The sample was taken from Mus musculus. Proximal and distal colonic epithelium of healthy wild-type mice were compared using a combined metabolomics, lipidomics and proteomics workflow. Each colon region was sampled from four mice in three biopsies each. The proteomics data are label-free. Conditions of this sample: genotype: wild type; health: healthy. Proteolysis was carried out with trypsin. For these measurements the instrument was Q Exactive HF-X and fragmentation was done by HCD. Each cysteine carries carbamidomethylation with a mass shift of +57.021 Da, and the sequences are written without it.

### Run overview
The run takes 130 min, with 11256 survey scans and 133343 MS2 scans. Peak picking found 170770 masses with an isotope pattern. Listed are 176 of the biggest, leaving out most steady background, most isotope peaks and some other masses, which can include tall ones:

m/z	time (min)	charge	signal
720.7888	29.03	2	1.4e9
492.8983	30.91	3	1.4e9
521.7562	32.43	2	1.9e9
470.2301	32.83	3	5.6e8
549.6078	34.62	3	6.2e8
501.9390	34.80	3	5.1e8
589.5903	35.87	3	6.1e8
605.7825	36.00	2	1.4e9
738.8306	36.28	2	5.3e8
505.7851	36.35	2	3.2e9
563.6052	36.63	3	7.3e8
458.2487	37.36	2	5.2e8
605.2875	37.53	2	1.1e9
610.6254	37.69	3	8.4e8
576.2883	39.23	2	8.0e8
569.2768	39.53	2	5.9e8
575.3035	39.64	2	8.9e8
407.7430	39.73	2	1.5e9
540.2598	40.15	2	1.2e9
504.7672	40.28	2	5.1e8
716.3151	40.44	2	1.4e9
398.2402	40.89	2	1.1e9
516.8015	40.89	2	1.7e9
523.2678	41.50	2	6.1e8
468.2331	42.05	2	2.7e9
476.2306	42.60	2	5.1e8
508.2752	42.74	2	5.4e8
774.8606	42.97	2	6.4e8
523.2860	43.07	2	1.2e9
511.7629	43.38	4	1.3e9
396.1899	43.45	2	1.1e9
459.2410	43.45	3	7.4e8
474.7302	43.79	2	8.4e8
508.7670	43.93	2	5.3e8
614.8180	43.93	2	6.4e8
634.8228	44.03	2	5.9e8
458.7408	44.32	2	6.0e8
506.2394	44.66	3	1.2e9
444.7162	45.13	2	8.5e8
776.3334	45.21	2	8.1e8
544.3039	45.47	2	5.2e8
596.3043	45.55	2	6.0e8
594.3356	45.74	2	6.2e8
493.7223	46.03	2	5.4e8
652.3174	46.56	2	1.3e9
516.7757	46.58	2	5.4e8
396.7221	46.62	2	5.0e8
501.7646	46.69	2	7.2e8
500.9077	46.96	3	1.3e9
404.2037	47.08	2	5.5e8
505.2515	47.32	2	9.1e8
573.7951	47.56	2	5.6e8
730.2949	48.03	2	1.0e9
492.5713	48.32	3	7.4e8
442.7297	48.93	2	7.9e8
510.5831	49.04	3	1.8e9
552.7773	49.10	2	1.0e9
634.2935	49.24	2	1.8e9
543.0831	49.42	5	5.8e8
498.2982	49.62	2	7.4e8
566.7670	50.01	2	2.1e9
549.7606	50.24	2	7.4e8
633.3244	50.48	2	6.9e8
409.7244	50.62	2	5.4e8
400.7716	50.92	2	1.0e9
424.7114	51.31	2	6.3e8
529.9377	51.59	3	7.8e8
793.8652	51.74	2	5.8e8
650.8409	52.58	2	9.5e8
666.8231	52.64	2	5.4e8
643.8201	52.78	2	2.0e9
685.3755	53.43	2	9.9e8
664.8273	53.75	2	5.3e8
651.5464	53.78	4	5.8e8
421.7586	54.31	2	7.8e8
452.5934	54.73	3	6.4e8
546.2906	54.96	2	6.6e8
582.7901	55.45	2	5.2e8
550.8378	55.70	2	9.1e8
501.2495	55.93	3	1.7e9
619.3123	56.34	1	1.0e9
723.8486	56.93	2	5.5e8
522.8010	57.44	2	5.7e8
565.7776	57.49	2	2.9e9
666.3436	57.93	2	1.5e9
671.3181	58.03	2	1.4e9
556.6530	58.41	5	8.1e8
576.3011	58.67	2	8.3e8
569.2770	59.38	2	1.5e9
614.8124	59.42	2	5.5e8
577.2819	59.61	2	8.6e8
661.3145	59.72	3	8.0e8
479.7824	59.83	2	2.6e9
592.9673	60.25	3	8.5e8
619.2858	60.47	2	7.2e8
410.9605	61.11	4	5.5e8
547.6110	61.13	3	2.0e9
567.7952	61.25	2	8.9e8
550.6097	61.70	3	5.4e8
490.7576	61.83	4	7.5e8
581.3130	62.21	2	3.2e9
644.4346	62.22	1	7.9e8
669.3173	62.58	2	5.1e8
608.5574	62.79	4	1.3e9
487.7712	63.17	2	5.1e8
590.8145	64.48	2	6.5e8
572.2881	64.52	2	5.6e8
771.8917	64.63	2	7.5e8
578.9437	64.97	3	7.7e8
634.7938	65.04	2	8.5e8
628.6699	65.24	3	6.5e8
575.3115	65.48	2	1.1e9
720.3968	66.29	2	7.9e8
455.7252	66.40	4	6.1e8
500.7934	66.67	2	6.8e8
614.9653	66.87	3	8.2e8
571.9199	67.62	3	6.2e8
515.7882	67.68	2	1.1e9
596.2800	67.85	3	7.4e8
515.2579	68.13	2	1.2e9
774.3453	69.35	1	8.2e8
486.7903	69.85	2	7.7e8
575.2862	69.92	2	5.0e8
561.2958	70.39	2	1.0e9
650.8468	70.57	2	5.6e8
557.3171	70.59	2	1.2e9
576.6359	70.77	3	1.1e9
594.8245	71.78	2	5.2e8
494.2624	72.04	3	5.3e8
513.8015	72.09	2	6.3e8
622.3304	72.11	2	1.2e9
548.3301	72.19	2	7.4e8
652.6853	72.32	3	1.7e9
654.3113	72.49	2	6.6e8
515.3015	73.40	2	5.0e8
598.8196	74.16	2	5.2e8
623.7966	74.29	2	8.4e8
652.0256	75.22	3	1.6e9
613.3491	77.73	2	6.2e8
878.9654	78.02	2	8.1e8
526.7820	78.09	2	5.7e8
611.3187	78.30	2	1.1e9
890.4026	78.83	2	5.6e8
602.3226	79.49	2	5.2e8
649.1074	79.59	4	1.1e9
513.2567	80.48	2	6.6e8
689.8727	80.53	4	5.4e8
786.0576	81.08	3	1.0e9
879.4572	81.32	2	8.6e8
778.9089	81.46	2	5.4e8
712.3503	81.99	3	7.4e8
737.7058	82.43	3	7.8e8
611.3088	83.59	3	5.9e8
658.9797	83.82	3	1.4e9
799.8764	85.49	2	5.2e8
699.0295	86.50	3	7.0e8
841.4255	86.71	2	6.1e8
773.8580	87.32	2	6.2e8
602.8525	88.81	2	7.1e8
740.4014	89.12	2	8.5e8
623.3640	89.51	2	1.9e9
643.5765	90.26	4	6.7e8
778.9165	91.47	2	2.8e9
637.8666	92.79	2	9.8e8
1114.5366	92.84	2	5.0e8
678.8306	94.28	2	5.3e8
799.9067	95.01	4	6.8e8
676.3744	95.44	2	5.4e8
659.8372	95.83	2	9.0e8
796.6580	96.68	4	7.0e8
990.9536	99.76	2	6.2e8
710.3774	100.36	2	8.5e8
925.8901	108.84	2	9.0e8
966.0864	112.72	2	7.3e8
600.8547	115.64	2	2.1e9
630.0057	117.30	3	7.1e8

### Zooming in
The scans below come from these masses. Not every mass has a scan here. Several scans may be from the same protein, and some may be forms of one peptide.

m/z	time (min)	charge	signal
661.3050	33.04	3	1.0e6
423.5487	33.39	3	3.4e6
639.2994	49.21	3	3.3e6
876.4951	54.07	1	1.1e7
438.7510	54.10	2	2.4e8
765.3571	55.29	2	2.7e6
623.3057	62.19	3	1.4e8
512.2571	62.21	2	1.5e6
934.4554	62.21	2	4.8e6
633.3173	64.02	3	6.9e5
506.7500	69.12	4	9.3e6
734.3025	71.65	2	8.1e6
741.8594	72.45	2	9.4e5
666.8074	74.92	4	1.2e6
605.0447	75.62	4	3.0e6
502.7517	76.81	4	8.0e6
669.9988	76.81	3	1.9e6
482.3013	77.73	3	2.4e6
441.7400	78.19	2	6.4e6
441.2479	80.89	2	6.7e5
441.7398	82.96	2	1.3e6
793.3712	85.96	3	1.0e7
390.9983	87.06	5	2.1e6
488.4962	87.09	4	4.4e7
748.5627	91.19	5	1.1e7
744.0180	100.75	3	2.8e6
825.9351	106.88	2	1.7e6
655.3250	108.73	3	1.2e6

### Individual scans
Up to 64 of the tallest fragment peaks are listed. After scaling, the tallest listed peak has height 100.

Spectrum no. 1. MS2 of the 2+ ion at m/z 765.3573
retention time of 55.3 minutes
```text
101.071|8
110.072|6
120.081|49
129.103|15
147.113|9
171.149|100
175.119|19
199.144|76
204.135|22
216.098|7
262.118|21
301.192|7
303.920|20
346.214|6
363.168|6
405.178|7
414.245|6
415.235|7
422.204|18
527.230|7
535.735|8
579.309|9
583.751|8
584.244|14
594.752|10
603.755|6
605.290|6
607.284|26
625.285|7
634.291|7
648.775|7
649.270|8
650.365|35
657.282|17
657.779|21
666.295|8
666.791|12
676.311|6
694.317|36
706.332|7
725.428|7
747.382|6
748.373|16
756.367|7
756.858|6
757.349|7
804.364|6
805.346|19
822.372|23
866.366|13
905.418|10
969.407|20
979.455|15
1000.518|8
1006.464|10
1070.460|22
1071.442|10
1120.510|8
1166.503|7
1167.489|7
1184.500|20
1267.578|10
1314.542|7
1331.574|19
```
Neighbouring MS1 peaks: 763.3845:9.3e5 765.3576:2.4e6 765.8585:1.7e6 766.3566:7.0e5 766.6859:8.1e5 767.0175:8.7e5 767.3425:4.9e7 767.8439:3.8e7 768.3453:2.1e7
Peak identities:
| m/z | ion |
|---|---|
| 101.071 | imm. Q |
| 120.081 | imm. F |
| 129.103 | y1-H2O |
| 147.113 | y1 |
| 171.149 | a2 |
| 199.144 | b2 |
| 204.135 | y2 |
| 216.098 | internal-NT |
| 262.118 | internal-FN |
| 346.214 | b3 |
| 363.168 | internal-FNT |
| 405.178 | y3-NH3 |
| 422.204 | y3 |
| 535.735 | y9²⁺ |
| 583.751 | y10-H2O²⁺ |
| 584.244 | y10-NH3²⁺ |
| 607.284 | y5 |
| 634.291 | y11-CH4SO²⁺ |
| 657.282 | y11-H2O²⁺ |
| 657.779 | y11-NH3²⁺ |
| 666.295 | y11²⁺ |
| 666.791 | y11²⁺ M+1 |
| 676.311 | y6-H2O |
| 694.317 | y6 |
| 804.364 | y7-H2O |
| 805.346 | y7-NH3 |
| 822.372 | y7 |
| 905.418 | b8-H2O |
| 969.407 | y8 |
| 1006.464 | y9-CH4SO |
| 1070.460 | y9 |
| 1120.510 | y10-CH4SO |
| 1166.503 | y10-H2O |
| 1167.489 | y10-NH3 |
| 1184.500 | y10 |
| 1267.578 | y11-CH4SO |
| 1314.542 | y11-NH3 |
| 1331.574 | y11 |
Hits:
  VVFNTM(+15.99)QSGQW(+31.99)GK 0.90
Source protein: Galectin-4 (Lgals4, Q8K419)

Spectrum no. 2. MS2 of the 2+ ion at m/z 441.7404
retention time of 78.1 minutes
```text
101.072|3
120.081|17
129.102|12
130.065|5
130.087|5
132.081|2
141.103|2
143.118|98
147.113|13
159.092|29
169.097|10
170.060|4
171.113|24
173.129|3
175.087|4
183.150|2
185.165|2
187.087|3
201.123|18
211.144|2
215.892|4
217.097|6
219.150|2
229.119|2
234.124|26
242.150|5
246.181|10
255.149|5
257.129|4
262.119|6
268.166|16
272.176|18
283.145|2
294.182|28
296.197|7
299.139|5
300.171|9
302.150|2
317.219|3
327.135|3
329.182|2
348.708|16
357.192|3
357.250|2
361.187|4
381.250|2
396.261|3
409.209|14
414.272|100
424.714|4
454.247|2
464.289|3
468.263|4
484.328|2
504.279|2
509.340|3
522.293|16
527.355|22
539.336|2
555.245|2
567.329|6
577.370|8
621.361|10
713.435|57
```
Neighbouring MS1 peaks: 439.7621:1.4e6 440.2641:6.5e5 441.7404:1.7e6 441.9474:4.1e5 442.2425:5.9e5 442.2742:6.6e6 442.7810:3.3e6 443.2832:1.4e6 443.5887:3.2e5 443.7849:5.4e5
Peak identities:
| m/z | ion |
|---|---|
| 120.081 | imm. F |
| 129.102 | y1-H2O |
| 130.087 | y1-NH3 |
| 147.113 | y1 |
| 234.124 | a2 |
| 262.119 | b2 |
| 294.182 | y2 |
| 361.187 | b3 |
| 409.209 | y3 |
| 504.279 | y4-H2O |
| 522.293 | y4 |
| 621.361 | y5 |
Hits:
  NFVIN(+0.98)FK 0.99
Source protein: Galectin-4 (Lgals4, Q8K419)

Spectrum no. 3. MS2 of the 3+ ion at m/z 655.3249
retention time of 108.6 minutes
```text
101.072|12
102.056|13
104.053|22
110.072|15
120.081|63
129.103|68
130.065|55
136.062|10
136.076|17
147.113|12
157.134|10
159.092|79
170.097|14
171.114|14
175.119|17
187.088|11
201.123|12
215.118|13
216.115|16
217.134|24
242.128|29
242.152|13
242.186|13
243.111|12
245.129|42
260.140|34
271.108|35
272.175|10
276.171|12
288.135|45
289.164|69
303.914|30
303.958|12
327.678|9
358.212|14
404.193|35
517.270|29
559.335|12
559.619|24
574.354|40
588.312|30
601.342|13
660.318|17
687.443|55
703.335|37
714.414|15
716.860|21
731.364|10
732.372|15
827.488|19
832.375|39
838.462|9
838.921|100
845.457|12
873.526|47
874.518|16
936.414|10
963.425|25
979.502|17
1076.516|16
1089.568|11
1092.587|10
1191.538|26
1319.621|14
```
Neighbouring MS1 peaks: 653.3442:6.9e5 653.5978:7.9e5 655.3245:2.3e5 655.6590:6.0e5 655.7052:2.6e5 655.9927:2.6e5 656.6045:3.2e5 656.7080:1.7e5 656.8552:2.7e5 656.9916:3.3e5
Peak identities:
| m/z | ion |
|---|---|
| 102.056 | imm. E |
| 104.053 | imm. M |
| 120.081 | imm. F |
| 159.092 | imm. W |
| 175.119 | y1 |
| 217.134 | internal-PF-CO |
| 242.186 | internal-IK |
| 245.129 | internal-PF |
| 260.140 | a2 |
| 288.135 | b2 |
| 289.164 | y2 |
| 358.212 | internal-PFI |
| 404.193 | y3 |
| 517.270 | y4 |
| 559.619 | y14³⁺ |
| 588.312 | y5 |
| 660.318 | y11²⁺ |
| 703.335 | y6 |
| 716.860 | y12²⁺ |
| 832.375 | y7 |
| 838.921 | y14²⁺ |
| 963.425 | y8 |
| 1076.516 | y9 |
| 1191.538 | y10 |
| 1319.621 | y11 |
Hits:
  WTPFIKDIMEDAIDNR 0.99
Source protein: Syntaxin-binding protein 3 (Stxbp3, Q60770)
Probable co-eluting peptide: FKIFNTNNLWISLGAVK (3+), giving y1 147.113, b2 276.171, y6 574.354, y7 687.443, y8 873.526, b8 979.502, b9 1092.587

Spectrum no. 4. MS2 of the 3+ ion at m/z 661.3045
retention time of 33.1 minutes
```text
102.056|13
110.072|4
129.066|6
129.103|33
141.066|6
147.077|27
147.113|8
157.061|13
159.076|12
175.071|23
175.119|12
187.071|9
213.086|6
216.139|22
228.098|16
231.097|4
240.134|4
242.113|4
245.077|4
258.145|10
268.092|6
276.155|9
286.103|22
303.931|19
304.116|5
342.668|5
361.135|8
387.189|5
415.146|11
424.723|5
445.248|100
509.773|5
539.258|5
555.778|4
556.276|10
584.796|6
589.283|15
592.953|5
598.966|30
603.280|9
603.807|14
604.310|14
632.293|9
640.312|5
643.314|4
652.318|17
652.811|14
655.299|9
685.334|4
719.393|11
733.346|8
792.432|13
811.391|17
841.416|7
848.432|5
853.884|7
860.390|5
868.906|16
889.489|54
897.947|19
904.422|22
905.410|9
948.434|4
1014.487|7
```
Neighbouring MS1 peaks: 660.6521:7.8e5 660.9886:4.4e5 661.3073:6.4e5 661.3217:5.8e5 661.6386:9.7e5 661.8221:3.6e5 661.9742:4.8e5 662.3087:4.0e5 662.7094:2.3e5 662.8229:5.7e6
Peak identities:
| m/z | ion |
|---|---|
| 102.056 | imm. E |
| 129.103 | y1-H2O |
| 147.077 | a2 |
| 147.113 | y1 |
| 157.061 | b2-H2O |
| 175.071 | b2 |
| 228.098 | b3-H2O |
| 258.145 | y2-H2O |
| 276.155 | y2 |
| 361.135 | b4 |
| 387.189 | y3-H2O |
| 424.723 | y7²⁺ |
| 539.258 | y9²⁺ |
| 603.280 | y16³⁺ |
| 632.293 | y17³⁺ |
| 655.299 | precursor-H2O³⁺ |
| 719.393 | y6 |
| 733.346 | y12²⁺ |
| 811.391 | y14²⁺ |
| 848.432 | y7 |
| 853.884 | b16²⁺ |
| 860.390 | y15-NH3²⁺ |
| 868.906 | y15²⁺ |
| 904.422 | y16²⁺ |
| 905.410 | b9 |
Hits:
  SSAN(+0.98)GVKMENDESVKEEK 0.99
Source protein: Myelin expression factor 2 (Myef2, Q8C854)

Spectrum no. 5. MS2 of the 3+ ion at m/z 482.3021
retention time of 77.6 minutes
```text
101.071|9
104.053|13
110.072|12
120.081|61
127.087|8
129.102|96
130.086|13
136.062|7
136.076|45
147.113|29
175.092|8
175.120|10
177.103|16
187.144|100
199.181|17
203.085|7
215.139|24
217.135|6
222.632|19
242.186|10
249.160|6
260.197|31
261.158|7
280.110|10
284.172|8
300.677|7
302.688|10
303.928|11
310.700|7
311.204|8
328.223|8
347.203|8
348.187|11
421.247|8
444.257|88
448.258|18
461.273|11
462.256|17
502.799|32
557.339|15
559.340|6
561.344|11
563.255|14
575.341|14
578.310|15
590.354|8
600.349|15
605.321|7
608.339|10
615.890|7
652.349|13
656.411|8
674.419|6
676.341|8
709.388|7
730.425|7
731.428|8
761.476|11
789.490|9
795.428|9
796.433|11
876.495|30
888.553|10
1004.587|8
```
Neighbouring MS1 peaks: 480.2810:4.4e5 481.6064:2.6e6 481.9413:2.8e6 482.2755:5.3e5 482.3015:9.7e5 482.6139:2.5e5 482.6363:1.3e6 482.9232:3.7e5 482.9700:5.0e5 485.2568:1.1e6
Peak identities:
| m/z | ion |
|---|---|
| 136.076 | imm. Y |
| 175.120 | y1 |
| 187.144 | a2 |
| 215.139 | b2 |
| 222.632 | y4²⁺ |
| 328.223 | b3 |
| 347.203 | y3 |
| 444.257 | y4 |
| 448.258 | internal-KGYV |
| 502.799 | y9²⁺ |
| 557.339 | y5 |
| 559.340 | y10²⁺ |
| 615.890 | y11²⁺ |
| 656.411 | y6 |
| 789.490 | b7 |
| 876.495 | y8 |
| 888.553 | b8 |
| 1004.587 | y9 |
Hits:
  TIIIKGYVLPTAR 0.99
Source protein: Galectin-4 (Lgals4, Q8K419)

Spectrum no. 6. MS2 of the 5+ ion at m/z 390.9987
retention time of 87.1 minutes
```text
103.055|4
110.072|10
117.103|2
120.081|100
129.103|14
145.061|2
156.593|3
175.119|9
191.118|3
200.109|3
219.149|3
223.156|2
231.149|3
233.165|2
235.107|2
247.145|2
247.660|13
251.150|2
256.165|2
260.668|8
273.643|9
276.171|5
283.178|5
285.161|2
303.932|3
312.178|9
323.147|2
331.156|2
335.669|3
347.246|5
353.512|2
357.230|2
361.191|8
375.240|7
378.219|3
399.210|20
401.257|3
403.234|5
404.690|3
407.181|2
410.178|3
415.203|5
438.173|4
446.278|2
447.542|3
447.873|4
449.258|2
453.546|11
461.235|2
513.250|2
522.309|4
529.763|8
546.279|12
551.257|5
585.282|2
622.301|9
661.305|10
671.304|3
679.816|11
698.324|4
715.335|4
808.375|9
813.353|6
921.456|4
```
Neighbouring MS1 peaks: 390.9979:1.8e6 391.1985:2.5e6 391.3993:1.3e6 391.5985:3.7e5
Peak identities:
| m/z | ion |
|---|---|
| 110.072 | imm. H |
| 120.081 | imm. F |
| 156.593 | y2²⁺ |
| 175.119 | y1 |
| 200.109 | y3²⁺ |
| 219.149 | internal-VF-CO |
| 223.156 | internal-HL-CO |
| 235.107 | internal-FS |
| 247.145 | internal-VF |
| 251.150 | internal-HL |
| 273.643 | y4²⁺ |
| 276.171 | b2 |
| 312.178 | y2 |
| 323.147 | internal-GQH |
| 331.156 | y5²⁺ |
| 347.246 | a3 |
| 353.512 | y8³⁺ |
| 357.230 | b3-H2O |
| 375.240 | b3 |
| 399.210 | y3 |
| 404.690 | y6²⁺ |
| 415.203 | y10³⁺ |
| 438.173 | internal-N(+0.98)GQH |
| 446.278 | internal-KVFA |
| 453.546 | y11³⁺ |
| 461.235 | y7²⁺ |
| 513.250 | internal-HLFD |
| 522.309 | b4 |
| 529.763 | y8²⁺ |
| 546.279 | y4 |
| 585.282 | y9-NH3²⁺ |
| 622.301 | y10²⁺ |
| 661.305 | y5 |
| 671.304 | y11-NH3²⁺ |
| 679.816 | y11²⁺ |
| 715.335 | y12²⁺ |
| 808.375 | y6 |
| 921.456 | y7 |
Hits:
  FKVFAN(+0.98)GQHLFDFSHR 0.98
Source protein: Galectin-4 (Lgals4, Q8K419)

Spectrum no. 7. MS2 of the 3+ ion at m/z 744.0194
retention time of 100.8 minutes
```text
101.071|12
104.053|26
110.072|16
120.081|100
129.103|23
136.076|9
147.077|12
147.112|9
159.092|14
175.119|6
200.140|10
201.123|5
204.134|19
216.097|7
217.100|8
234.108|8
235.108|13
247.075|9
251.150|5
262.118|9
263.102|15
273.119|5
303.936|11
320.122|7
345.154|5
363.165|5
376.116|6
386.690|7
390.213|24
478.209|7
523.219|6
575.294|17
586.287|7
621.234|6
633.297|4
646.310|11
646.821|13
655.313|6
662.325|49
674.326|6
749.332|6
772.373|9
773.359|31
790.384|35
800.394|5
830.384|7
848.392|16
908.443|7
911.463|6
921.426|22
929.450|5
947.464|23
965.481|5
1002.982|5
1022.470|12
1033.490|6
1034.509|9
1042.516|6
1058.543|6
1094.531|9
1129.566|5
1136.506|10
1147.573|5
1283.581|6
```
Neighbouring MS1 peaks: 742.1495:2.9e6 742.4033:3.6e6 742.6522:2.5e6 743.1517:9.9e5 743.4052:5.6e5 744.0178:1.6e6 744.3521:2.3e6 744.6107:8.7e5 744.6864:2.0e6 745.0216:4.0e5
Peak identities:
| m/z | ion |
|---|---|
| 101.071 | imm. Q |
| 104.053 | imm. M |
| 120.081 | imm. F |
| 129.103 | y1-H2O |
| 147.112 | y1 |
| 159.092 | imm. W |
| 204.134 | y2 |
| 216.097 | internal-NT |
| 235.108 | a2 |
| 262.118 | internal-FN |
| 263.102 | b2 |
| 273.119 | internal-QSG |
| 320.122 | b3 |
| 345.154 | internal-FNT-H2O |
| 363.165 | internal-FNT |
| 386.690 | y7-H2O²⁺ |
| 390.213 | y3 |
| 575.294 | y5 |
| 621.234 | b5 |
| 633.297 | y11-H2O²⁺ |
| 646.310 | b11-H2O²⁺ |
| 655.313 | b11²⁺ |
| 662.325 | y6 |
| 749.332 | b6 |
| 772.373 | y7-H2O |
| 773.359 | y7-NH3 |
| 790.384 | y7 |
| 830.384 | b7-H2O |
| 848.392 | b7 |
| 921.426 | y8 |
| 929.450 | b8-H2O |
| 947.464 | b8 |
| 1022.470 | y9 |
| 1094.531 | b9 |
| 1136.506 | y10 |
| 1283.581 | y11 |
Hits:
  FDGWDKVVFNTMQSGQWGK 0.99
Source protein: Galectin-4 (Lgals4, Q8K419)

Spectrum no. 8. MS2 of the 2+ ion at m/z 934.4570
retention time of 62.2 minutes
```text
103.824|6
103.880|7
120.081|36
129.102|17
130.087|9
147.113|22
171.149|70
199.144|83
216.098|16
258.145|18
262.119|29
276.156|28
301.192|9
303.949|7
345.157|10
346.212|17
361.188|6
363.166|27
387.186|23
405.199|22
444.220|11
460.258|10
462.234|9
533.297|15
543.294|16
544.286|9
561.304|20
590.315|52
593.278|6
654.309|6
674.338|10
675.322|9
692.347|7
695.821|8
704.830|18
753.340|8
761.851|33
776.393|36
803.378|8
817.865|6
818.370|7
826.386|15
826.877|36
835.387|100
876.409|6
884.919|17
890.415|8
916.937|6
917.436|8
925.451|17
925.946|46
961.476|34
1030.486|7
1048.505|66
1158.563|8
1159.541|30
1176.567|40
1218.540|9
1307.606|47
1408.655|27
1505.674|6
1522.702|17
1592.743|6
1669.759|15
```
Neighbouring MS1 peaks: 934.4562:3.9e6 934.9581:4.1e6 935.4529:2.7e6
Compared with scan 1, the neutral mass is about 338.20 Da heavier. Shared peaks include that scan's b2, b3 and y1. Shifted by that mass, divided by the ion's charge: that scan's y8 to 1307.606 (y11 here), y9 to 1408.655 (y12 here), y9²⁺ to 704.830 (y12²⁺ here), y10 to 1522.702 (y13 here), y11 to 1669.759 (y14 here).
Peak identities:
| m/z | ion |
|---|---|
| 120.081 | imm. F |
| 129.102 | y1-H2O |
| 130.087 | y1-NH3 |
| 147.113 | y1 |
| 171.149 | a2 |
| 199.144 | b2 |
| 216.098 | internal-NT |
| 258.145 | y2-H2O |
| 262.119 | internal-FN |
| 276.156 | y2 |
| 345.157 | internal-FNT-H2O |
| 346.212 | b3 |
| 361.188 | internal-VFN |
| 363.166 | internal-FNT |
| 387.186 | y3-H2O |
| 405.199 | y3 |
| 460.258 | b4 |
| 462.234 | internal-VFNT |
| 533.297 | y4 |
| 543.294 | b5-H2O |
| 561.304 | b5 |
| 590.315 | y5 |
| 654.309 | y11²⁺ |
| 674.338 | b6-H2O |
| 675.322 | b6-NH3 |
| 692.347 | b6 |
| 695.821 | y12-H2O²⁺ |
| 704.830 | y12²⁺ |
| 753.340 | y13-NH3²⁺ |
| 761.851 | y13²⁺ |
| 776.393 | y6 |
| 803.378 | b7-NH3 |
| 826.386 | y14-H2O²⁺ |
| 826.877 | y14-NH3²⁺ |
| 835.387 | y14²⁺ |
| 876.409 | y15-NH3²⁺ |
| 884.919 | y15²⁺ |
| 890.415 | b8-NH3 |
| 925.451 | precursor-H2O²⁺ |
| 925.946 | precursor-NH3²⁺ |
| 961.476 | y8 |
| 1030.486 | y9-H2O |
| 1048.505 | y9 |
| 1158.563 | y10-H2O |
| 1159.541 | y10-NH3 |
| 1176.567 | y10 |
| 1307.606 | y11 |
| 1408.655 | y12 |
| 1505.674 | y13-NH3 |
| 1522.702 | y13 |
| 1592.743 | b14 |
| 1669.759 | y14 |
Hits:
  VVFNTMQSGQWGKEEK 0.99
Source protein: Galectin-4 (Lgals4, Q8K419)

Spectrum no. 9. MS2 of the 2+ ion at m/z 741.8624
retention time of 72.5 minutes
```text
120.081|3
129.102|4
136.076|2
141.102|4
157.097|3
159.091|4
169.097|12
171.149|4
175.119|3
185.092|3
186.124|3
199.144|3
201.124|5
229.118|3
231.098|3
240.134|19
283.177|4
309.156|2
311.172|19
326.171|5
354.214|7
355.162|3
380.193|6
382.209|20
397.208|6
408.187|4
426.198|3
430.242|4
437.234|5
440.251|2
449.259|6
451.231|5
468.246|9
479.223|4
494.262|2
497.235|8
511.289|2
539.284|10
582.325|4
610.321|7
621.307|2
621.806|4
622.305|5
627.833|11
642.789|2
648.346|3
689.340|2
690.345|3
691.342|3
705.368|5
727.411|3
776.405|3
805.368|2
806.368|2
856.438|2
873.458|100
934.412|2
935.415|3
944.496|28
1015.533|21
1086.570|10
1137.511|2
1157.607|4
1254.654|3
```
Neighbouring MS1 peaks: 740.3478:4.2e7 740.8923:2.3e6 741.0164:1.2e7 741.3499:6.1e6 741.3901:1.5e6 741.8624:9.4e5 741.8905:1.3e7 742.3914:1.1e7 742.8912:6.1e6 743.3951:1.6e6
Peak identities: nothing assigned
Hits: none found

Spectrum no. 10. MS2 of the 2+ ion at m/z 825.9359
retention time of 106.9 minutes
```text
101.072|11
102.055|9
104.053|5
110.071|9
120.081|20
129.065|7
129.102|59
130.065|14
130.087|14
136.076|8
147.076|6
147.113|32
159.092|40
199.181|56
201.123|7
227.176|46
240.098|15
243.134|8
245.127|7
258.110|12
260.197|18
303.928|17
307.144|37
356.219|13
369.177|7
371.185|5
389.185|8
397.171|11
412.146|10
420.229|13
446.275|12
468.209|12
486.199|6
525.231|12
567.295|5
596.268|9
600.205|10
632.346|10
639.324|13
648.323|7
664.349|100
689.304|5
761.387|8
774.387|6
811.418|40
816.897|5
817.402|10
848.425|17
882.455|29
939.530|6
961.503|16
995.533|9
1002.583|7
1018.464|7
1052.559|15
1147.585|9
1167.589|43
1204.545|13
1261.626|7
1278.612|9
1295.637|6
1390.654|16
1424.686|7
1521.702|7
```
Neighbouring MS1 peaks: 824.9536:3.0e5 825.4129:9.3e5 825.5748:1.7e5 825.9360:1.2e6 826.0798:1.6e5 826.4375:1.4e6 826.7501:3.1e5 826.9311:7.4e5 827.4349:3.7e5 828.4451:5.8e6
Peak identities:
| m/z | ion |
|---|---|
| 101.072 | imm. Q |
| 102.055 | imm. E |
| 120.081 | imm. F |
| 129.102 | y1-H2O |
| 130.087 | y1-NH3 |
| 147.113 | y1 |
| 199.181 | a2 |
| 227.176 | b2 |
| 240.098 | internal-EQ-H2O |
| 243.134 | internal-LE |
| 245.127 | internal-FP |
| 258.110 | internal-EQ |
| 307.144 | y2 |
| 356.219 | b3 |
| 420.229 | y3 |
| 567.295 | y4 |
| 648.323 | y11²⁺ |
| 664.349 | y5 |
| 811.418 | y6 |
| 882.455 | y7 |
| 995.533 | y8 |
| 1052.559 | y9 |
| 1167.589 | y10 |
| 1278.612 | y11-NH3 |
| 1295.637 | y11 |
| 1424.686 | y12 |
Hits:
  LLEQN(+0.98)GLAFPFICK 0.99
Source protein: Inositol-tetrakisphosphate 1-kinase (Itpk1, Q8BYN3)

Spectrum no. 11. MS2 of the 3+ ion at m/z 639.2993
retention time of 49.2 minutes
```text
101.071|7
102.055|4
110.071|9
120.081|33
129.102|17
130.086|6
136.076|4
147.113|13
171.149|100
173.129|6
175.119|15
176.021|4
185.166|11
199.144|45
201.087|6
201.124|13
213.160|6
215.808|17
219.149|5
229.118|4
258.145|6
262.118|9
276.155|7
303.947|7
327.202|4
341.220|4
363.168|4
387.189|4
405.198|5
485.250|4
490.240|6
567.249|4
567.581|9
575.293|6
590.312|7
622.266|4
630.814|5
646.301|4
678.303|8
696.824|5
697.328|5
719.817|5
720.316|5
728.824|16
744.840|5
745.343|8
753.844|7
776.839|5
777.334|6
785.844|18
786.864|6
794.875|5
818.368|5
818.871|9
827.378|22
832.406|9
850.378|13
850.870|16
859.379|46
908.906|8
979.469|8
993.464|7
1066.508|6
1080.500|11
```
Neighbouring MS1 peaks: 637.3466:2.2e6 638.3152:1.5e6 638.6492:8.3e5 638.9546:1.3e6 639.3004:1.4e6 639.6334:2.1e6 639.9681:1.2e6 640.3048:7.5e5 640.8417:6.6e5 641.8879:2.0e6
Compared with scan 1, this peptide measures about 386.18 Da heavier. Recurring here: that scan's b2 and y1. Moved by the same mass, divided by the ion's charge: that scan's y2 to 590.312 (y5 here), y5 to 993.464 (y8 here), y6 to 1080.500 (y9 here), y9²⁺ to 728.824 (y12²⁺ here), y11²⁺ to 859.379 (y14²⁺ here).
Peak identities:
| m/z | ion |
|---|---|
| 101.071 | imm. Q |
| 102.055 | imm. E |
| 120.081 | imm. F |
| 129.102 | y1-H2O |
| 130.086 | y1-NH3 |
| 147.113 | y1 |
| 171.149 | a2 |
| 199.144 | b2 |
| 258.145 | y2-H2O |
| 262.118 | internal-FN |
| 276.155 | y2 |
| 363.168 | internal-FNT |
| 387.189 | y3-H2O |
| 405.198 | y3 |
| 590.312 | y5 |
| 646.301 | y11-CH4SO²⁺ |
| 678.303 | y11²⁺ |
| 696.824 | y12-CH4SO²⁺ |
| 697.328 | y12-CH4SO²⁺ M+1 |
| 719.817 | y12-H2O²⁺ |
| 720.316 | y12-NH3²⁺ |
| 728.824 | y12²⁺ |
| 753.844 | y13-CH4SO²⁺ |
| 776.839 | y13-H2O²⁺ |
| 777.334 | y13-NH3²⁺ |
| 785.844 | y13²⁺ |
| 827.378 | y14-CH4SO²⁺ |
| 850.378 | y14-H2O²⁺ |
| 850.870 | y14-NH3²⁺ |
| 859.379 | y14²⁺ |
| 908.906 | y15²⁺ |
| 993.464 | y8 |
| 1080.500 | y9 |
Hits:
  VVFNTM(+15.99)QSGQW(+31.99)GKEEK 0.85
  other 0.15
Source protein: Galectin-4 (Lgals4, Q8K419)

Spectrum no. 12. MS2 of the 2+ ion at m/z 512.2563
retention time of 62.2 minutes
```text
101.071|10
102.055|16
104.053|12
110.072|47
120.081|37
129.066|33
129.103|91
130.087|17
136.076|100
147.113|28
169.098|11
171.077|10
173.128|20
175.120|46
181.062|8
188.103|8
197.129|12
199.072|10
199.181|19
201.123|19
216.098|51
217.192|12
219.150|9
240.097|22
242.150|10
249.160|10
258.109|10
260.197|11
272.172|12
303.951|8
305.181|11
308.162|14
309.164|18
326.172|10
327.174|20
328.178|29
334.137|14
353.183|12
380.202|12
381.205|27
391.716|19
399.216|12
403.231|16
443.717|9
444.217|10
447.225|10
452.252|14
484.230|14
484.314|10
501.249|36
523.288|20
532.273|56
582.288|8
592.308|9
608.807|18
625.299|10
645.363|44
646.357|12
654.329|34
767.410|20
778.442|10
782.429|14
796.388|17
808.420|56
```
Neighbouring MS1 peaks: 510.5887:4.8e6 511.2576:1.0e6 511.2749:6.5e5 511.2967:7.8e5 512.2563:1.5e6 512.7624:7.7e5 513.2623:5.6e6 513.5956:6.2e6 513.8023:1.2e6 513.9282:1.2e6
Peak identities:
| m/z | ion |
|---|---|
| 102.055 | imm. E |
| 136.076 | imm. Y |
| 175.120 | y1 |
| 188.103 | a2 |
| 199.072 | b2-NH3 |
| 216.098 | b2 |
| 403.231 | y3 |
| 532.273 | y4 |
| 645.363 | y5 |
| 808.420 | y6 |
Hits:
  TNYLELDR 0.90
Source protein: Syntaxin-binding protein 3 (Stxbp3, Q60770)
Probable co-eluting peptide: EQIMAFASK (2+), giving y1 147.113, b2 258.109, y3 305.181, y4 452.252, y5 523.288, y6 654.329, y7 767.410

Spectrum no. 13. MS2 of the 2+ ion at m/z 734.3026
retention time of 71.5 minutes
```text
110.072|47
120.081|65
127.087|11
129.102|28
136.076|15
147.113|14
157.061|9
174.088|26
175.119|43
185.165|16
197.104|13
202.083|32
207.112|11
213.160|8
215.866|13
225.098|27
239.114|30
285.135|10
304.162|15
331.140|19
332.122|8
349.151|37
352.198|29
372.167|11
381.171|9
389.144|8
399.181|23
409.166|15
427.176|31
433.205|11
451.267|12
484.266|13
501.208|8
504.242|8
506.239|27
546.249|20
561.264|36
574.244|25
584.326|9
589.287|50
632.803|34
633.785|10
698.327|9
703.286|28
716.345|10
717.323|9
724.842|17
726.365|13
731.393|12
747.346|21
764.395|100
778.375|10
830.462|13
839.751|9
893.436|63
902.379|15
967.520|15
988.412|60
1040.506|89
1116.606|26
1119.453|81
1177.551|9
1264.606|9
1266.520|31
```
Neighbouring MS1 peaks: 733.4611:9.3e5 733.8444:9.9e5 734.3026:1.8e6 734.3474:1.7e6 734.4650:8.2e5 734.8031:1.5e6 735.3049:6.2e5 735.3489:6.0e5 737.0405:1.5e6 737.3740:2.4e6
Peak identities:
| m/z | ion |
|---|---|
| 120.081 | imm. F |
| 174.088 | a2 |
| 175.119 | y1 |
| 202.083 | b2 |
| 304.162 | y2 |
| 331.140 | b3-H2O |
| 332.122 | b3-NH3 |
| 349.151 | b3 |
| 433.205 | y3 |
| 504.242 | y4 |
| 561.264 | y5 |
| 747.346 | y6 |
| 988.412 | y9 |
| 1119.453 | y10 |
| 1266.520 | y11 |
Hits:
  NSFMN(-17.03)GSWGAEER 0.70
  other 0.30
Source protein: Galectin-4 (Lgals4, Q8K419), if the peptide is right

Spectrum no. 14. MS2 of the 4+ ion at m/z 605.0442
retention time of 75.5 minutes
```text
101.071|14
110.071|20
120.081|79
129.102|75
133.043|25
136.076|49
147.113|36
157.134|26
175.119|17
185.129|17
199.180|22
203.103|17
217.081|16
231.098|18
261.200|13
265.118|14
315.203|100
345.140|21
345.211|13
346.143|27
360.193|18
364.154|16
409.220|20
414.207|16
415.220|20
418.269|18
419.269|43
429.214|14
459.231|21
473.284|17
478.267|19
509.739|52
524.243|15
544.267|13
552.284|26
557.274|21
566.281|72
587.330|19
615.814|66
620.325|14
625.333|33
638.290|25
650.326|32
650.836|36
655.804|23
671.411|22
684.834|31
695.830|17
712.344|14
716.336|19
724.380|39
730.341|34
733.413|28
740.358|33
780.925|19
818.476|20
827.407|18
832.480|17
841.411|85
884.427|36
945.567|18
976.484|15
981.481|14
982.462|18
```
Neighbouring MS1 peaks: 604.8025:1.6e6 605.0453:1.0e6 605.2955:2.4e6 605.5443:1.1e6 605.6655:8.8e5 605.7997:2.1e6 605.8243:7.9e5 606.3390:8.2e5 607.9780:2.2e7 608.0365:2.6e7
Peak identities:
| m/z | ion |
|---|---|
| 110.071 | imm. H |
| 120.081 | imm. F |
| 129.102 | y1-H2O |
| 133.043 | imm. C(cam) |
| 136.076 | imm. Y |
| 147.113 | y1 |
| 157.134 | internal-AL-CO |
| 185.129 | internal-AL |
| 203.103 | a2 |
| 217.081 | internal-TD |
| 231.098 | b2 |
| 315.203 | y3 |
| 415.220 | b4 |
| 478.267 | y4 |
| 509.739 | b9²⁺ |
| 557.274 | b10-H2O²⁺ |
| 566.281 | b10²⁺ |
| 615.814 | b11²⁺ |
| 625.333 | y5 |
| 695.830 | b12²⁺ |
| 730.341 | b13-H2O²⁺ |
| 740.358 | y6 |
| 841.411 | y7 |
Hits:
  TEALNHHNTLVCSVTDFYPAK 0.99
Source protein: H-2 class II histocompatibility antigen, A beta chain (H2-Ab1, P14483) (or a close relative)
Probable co-eluting peptide: KITSQIFIGPTYYQR (3+), giving y1 175.119, b6 671.411, b7 818.476, y6 827.407, y7 884.427

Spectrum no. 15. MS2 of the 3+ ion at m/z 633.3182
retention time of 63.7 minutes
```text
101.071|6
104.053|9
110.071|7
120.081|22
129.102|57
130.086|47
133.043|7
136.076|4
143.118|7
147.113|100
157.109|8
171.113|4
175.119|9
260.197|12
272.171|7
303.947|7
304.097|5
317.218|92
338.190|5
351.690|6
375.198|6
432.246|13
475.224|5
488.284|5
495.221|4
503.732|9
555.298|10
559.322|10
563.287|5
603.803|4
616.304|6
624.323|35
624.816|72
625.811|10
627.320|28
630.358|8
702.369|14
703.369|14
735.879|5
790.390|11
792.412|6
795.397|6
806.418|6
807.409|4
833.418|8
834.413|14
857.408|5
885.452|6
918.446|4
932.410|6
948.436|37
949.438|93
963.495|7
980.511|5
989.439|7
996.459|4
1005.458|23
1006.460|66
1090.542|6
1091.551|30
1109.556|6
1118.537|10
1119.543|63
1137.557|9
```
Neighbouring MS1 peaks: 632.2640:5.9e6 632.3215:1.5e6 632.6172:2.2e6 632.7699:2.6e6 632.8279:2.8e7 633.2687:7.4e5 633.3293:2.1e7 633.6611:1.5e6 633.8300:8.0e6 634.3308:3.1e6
Peak identities:
| m/z | ion |
|---|---|
| 101.071 | a1 |
| 133.043 | imm. C(cam) |
| 157.109 | y1-H2O |
| 175.119 | y1 |
| 375.198 | y3 |
| 488.284 | y4 |
| 559.322 | y5 |
| 627.320 | precursor-H2O³⁺ |
| 630.358 | y6 |
| 735.879 | y13²⁺ |
| 790.390 | y7 |
| 795.397 | b7-NH3 |
| 885.452 | y16²⁺ |
| 918.446 | y8 |
| 963.495 | b9-NH3 |
| 980.511 | b9 |
| 1091.551 | b10-NH3 |
Hits:
  QGELLRDPAQCAAIAER 0.90
Source protein: NudC domain-containing protein 1 (Nudcd1, Q6PIP5)
Probable co-eluting peptide: RIGNNFMDGLK (2+), giving y1 147.113, y2 260.197, y3 317.218, y4 432.246, b5 555.298, y5 563.287, b6 702.369, b8 948.436, b9 1005.458, b10 1118.537

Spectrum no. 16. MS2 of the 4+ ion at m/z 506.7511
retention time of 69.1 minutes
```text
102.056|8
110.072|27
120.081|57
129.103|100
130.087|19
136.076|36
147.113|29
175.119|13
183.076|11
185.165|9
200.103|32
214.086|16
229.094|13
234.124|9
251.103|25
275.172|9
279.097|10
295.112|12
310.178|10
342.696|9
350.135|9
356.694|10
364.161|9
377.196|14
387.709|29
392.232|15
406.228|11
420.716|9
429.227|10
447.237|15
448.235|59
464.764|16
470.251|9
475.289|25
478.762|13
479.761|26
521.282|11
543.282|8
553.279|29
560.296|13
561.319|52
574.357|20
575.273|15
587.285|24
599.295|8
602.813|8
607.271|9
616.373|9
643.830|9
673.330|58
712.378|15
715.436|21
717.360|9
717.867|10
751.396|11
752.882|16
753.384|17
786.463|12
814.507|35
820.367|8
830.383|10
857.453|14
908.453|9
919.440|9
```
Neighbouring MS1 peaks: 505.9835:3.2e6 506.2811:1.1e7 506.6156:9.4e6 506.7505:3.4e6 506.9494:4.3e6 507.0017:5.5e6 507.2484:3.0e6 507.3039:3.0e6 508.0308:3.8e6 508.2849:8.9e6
Peak identities:
| m/z | ion |
|---|---|
| 102.056 | imm. E |
| 110.072 | imm. H |
| 120.081 | imm. F |
| 129.103 | y1-H2O |
| 130.087 | y1-NH3 |
| 136.076 | imm. Y |
| 147.113 | y1 |
| 310.178 | y2 |
| 356.694 | b6²⁺ |
| 364.161 | internal-PEH |
| 406.228 | b7²⁺ |
| 429.227 | y3-H2O |
| 447.237 | y3 |
| 470.251 | b4 |
| 479.761 | b8²⁺ |
| 553.279 | b9²⁺ |
| 575.273 | y9-CH4SO²⁺ |
| 599.295 | b5 |
| 602.813 | b10²⁺ |
| 607.271 | y9²⁺ |
| 673.330 | y5 |
| 712.378 | b6 |
| 820.367 | y6 |
| 919.440 | y7 |
Hits:
  GKHFELVFM(+15.99)VM(+15.99)PEHYK 0.99
Source protein: Galectin-4 (Lgals4, Q8K419) (or a close relative)
Probable co-eluting peptide: KREELSNVLAAMR (3+), giving y1 175.119, y3 377.196, y4 448.235, y5 561.319, b7 857.453

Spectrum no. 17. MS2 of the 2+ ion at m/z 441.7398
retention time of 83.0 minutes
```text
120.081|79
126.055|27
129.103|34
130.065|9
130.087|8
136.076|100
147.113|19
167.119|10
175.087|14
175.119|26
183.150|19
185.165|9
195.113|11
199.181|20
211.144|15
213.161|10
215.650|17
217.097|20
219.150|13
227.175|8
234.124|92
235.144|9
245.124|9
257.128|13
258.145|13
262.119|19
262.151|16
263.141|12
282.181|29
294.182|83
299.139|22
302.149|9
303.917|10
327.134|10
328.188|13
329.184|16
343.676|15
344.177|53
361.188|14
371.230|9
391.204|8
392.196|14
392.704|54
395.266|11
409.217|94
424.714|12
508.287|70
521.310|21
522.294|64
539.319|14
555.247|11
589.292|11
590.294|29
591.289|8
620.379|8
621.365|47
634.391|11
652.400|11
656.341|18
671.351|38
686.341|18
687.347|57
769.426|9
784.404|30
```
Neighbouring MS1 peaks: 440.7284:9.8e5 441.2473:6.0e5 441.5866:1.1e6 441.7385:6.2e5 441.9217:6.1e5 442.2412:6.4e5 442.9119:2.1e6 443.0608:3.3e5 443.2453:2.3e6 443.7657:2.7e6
Same precursor as scan 2, but 5 min later. The peaks in common include scan 2's b2, b3, y1, y2, y4 and y5.
Peak identities:
| m/z | ion |
|---|---|
| 120.081 | imm. F |
| 129.103 | y1-H2O |
| 130.087 | y1-NH3 |
| 147.113 | y1 |
| 234.124 | a2 |
| 262.119 | b2 |
| 294.182 | y2 |
| 328.188 | internal-VIN(+0.98) |
| 361.188 | b3 |
| 522.294 | y4 |
| 621.365 | y5 |
Hits:
  NFVIN(+0.98)FK 0.95
Source protein: Galectin-4 (Lgals4, Q8K419)

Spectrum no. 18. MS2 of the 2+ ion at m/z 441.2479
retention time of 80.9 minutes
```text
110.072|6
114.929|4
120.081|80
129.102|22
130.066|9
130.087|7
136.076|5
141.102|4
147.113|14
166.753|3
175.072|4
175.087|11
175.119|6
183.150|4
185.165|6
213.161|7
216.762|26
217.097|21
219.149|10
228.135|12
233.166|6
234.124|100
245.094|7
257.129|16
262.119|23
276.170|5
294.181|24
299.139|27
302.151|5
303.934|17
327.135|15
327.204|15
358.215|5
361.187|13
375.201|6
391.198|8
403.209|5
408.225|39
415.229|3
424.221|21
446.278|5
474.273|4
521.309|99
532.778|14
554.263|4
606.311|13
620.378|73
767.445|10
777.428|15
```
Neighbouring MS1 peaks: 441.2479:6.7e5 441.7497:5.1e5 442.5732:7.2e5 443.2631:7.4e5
Against scan 17, this peptide measures about 0.98 Da lighter. Shared peaks include that scan's b2, b3, y1 and y2. Shifted by that mass: scan 17's y4 to 521.309, y5 to 620.378.
Peak identities:
| m/z | ion |
|---|---|
| 120.081 | imm. F |
| 129.102 | y1-H2O |
| 130.087 | y1-NH3 |
| 147.113 | y1 |
| 185.165 | internal-VI-CO |
| 213.161 | internal-VI |
| 228.135 | internal-IN |
| 234.124 | a2 |
| 245.094 | b2-NH3 |
| 262.119 | b2 |
| 276.170 | y2-H2O |
| 294.181 | y2 |
| 327.204 | internal-VIN |
| 361.187 | b3 |
| 375.201 | internal-INF |
| 391.198 | y3-NH3 |
| 408.225 | y3 |
| 446.278 | a4 |
| 474.273 | b4 |
| 521.309 | y4 |
| 620.378 | y5 |
| 767.445 | y6 |
Hits:
  NFVINFK 0.99
Source protein: Galectin-4 (Lgals4, Q8K419)

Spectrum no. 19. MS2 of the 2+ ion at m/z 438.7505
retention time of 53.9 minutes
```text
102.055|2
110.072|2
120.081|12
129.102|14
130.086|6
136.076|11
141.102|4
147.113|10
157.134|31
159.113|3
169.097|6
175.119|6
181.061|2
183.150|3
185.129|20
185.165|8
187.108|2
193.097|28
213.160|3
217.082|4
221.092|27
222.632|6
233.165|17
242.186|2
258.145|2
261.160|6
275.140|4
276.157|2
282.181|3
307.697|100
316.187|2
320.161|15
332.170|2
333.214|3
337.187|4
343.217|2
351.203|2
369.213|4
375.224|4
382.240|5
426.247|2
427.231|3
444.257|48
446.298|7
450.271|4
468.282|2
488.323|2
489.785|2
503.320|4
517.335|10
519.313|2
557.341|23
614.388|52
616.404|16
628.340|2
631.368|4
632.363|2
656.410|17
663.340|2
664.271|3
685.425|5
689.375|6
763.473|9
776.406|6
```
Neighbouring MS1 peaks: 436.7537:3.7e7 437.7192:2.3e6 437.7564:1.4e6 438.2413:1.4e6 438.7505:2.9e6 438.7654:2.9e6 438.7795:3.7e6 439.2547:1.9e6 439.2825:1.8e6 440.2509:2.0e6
Relative to scan 5, the neutral mass is about 568.40 Da lighter. The peaks in common include scan 5's y1, y4, y4²⁺, y5 and y6. Moved by the same mass: scan 5's b7 to 221.092 (b2 here), b8 to 320.161 (b3 here).
Peak identities:
| m/z | ion |
|---|---|
| 136.076 | imm. Y |
| 175.119 | y1 |
| 193.097 | a2 |
| 221.092 | b2 |
| 222.632 | y4²⁺ |
| 320.161 | b3 |
| 426.247 | y4-H2O |
| 427.231 | y4-NH3 |
| 444.257 | y4 |
| 557.341 | y5 |
| 656.410 | y6 |
Hits:
  GYVLPTAR 0.99
Source protein: Galectin-4 (Lgals4, Q8K419)

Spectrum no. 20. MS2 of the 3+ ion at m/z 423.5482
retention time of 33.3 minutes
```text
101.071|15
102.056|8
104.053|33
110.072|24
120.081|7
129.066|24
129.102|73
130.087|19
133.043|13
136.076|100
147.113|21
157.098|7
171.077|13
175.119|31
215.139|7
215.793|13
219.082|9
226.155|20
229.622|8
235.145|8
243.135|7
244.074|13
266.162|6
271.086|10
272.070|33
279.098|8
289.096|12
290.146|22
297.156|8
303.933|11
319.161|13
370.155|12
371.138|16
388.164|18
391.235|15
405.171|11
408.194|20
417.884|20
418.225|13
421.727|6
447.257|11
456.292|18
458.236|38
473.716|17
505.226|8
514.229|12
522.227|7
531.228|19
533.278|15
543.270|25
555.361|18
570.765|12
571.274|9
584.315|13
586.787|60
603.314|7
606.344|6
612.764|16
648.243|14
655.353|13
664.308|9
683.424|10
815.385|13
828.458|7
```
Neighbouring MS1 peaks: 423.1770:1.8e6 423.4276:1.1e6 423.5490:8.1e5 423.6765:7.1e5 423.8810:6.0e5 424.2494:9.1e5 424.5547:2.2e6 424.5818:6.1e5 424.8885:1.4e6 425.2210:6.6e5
Peak identities:
| m/z | ion |
|---|---|
| 102.056 | imm. E |
| 104.053 | imm. M |
| 136.076 | imm. Y |
| 175.119 | y1 |
| 290.146 | y2 |
| 405.171 | y3 |
| 505.226 | y8-H2O²⁺ |
| 514.229 | y8²⁺ |
| 570.765 | y9²⁺ |
| 664.308 | y5 |
Hits:
  KIEAYMKDDR 0.99
Source protein: Inositol-tetrakisphosphate 1-kinase (Itpk1, Q8BYN3)

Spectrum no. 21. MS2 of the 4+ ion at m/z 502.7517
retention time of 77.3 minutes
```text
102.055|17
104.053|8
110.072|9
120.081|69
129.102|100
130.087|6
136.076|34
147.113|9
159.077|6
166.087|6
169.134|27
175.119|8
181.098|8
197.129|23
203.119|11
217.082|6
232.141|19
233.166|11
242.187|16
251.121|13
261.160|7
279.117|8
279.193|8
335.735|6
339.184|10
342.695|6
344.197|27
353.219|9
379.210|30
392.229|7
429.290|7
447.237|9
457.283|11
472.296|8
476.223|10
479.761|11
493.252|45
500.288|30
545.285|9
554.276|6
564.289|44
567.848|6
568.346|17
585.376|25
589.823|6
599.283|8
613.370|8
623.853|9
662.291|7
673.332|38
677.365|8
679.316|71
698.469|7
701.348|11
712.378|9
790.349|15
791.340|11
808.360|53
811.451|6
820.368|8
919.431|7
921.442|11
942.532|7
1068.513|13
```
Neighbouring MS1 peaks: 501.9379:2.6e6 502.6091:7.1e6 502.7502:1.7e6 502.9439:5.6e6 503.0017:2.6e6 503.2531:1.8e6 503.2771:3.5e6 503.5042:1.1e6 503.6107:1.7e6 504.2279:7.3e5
Against scan 16, this peptide measures about 16.00 Da lighter. Shared peaks include that scan's b6, b8²⁺, y1, y3, y5, y6 and y7. Moved by the same mass, divided by the ion's charge: scan 16's b9²⁺ to 545.285.
Peak identities:
| m/z | ion |
|---|---|
| 102.055 | imm. E |
| 104.053 | imm. M |
| 110.072 | imm. H |
| 120.081 | imm. F |
| 129.102 | y1-H2O |
| 130.087 | y1-NH3 |
| 136.076 | imm. Y |
| 147.113 | y1 |
| 447.237 | y3 |
| 479.761 | b8²⁺ |
| 545.285 | b9²⁺ |
| 673.332 | y5 |
| 712.378 | b6 |
| 811.451 | b7 |
| 820.368 | y6 |
| 919.431 | y7 |
Hits:
  GKHFELVFMVM(+15.99)PEHYK 0.99
Source protein: Galectin-4 (Lgals4, Q8K419) (or a close relative)
Probable co-eluting peptide: IKPVFIEDANFGR (3+), giving y1 175.119, y2 232.141, b2 242.187, y3 379.210, y4 493.252, y5 564.289, b5 585.376, y6 679.316, y7 808.360, y8 921.442, b8 942.532, y9 1068.513

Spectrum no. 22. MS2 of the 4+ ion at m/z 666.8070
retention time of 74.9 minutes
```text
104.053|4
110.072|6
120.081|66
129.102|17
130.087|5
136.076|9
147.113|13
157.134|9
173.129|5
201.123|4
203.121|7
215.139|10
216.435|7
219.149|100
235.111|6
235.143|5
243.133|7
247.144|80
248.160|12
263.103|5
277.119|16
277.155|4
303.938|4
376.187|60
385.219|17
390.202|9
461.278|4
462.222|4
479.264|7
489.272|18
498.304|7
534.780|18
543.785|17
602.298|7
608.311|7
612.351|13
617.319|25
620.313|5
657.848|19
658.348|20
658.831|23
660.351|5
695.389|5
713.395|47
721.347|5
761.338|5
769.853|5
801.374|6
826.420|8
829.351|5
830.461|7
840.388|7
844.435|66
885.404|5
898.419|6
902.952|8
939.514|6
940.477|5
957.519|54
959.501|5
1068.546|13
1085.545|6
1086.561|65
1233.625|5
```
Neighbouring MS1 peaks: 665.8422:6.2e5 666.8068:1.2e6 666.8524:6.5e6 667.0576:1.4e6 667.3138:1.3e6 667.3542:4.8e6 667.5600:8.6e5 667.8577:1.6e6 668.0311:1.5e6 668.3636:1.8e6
Peak identities: nothing assigned
Hits: not identified

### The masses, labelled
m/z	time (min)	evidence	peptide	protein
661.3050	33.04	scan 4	SSAN(+0.98)GVKMENDESVKEEK	Myef2
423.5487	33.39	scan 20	KIEAYMKDDR	Itpk1
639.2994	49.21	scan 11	VVFNTM(+15.99)QSGQW(+31.99)GKEEK	Lgals4
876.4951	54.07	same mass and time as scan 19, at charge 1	GYVLPTAR	Lgals4
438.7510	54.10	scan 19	GYVLPTAR	Lgals4
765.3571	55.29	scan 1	VVFNTM(+15.99)QSGQW(+31.99)GK	Lgals4
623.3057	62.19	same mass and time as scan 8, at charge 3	VVFNTMQSGQWGKEEK	Lgals4
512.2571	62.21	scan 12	TNYLELDR	Stxbp3
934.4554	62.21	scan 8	VVFNTMQSGQWGKEEK	Lgals4
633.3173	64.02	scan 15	QGELLRDPAQCAAIAER	Nudcd1
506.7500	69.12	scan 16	GKHFELVFM(+15.99)VM(+15.99)PEHYK	Lgals4 (or a close relative)
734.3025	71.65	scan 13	NSFMN(-17.03)GSWGAEER (uncertain)	Lgals4, if the peptide is right
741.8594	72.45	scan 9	not assigned	-
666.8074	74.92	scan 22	not assigned	-
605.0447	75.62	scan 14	TEALNHHNTLVCSVTDFYPAK	H2-Ab1 (or a close relative)
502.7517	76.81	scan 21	GKHFELVFMVM(+15.99)PEHYK	Lgals4 (or a close relative)
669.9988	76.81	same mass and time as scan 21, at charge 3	GKHFELVFMVM(+15.99)PEHYK	Lgals4 (or a close relative)
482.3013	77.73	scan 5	TIIIKGYVLPTAR	Lgals4
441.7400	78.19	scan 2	NFVIN(+0.98)FK	Lgals4
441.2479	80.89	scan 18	NFVINFK	Lgals4
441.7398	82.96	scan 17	NFVIN(+0.98)FK	Lgals4
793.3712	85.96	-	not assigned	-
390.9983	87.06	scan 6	FKVFAN(+0.98)GQHLFDFSHR	Lgals4
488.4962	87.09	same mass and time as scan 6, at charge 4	FKVFAN(+0.98)GQHLFDFSHR	Lgals4
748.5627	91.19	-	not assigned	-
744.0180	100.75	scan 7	FDGWDKVVFNTMQSGQWGK	Lgals4
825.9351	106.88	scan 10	LLEQN(+0.98)GLAFPFICK	Itpk1
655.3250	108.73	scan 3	WTPFIKDIMEDAIDNR	Stxbp3

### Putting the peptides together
- Scans 1, 2, 5, 6, 7, 8, 11, 16, 17, 18, 19 and 21: 8 peptides of Galectin-4 (Lgals4, Q8K419). These scans cover residues 68-89, 98-113, 211-230 and 288-303 of its 326 residues. 1 of the peptides could also come from a close relative. Scan 13 may belong here too.
- Scans 3 and 12: 2 peptides of Syntaxin-binding protein 3 (Stxbp3, Q60770). These scans cover residues 474-489 and 519-526 of its 592 residues.
- Scans 10 and 20: 2 peptides of Inositol-tetrakisphosphate 1-kinase (Itpk1, Q8BYN3). These scans cover residues 115-124 and 144-157 of its 419 residues.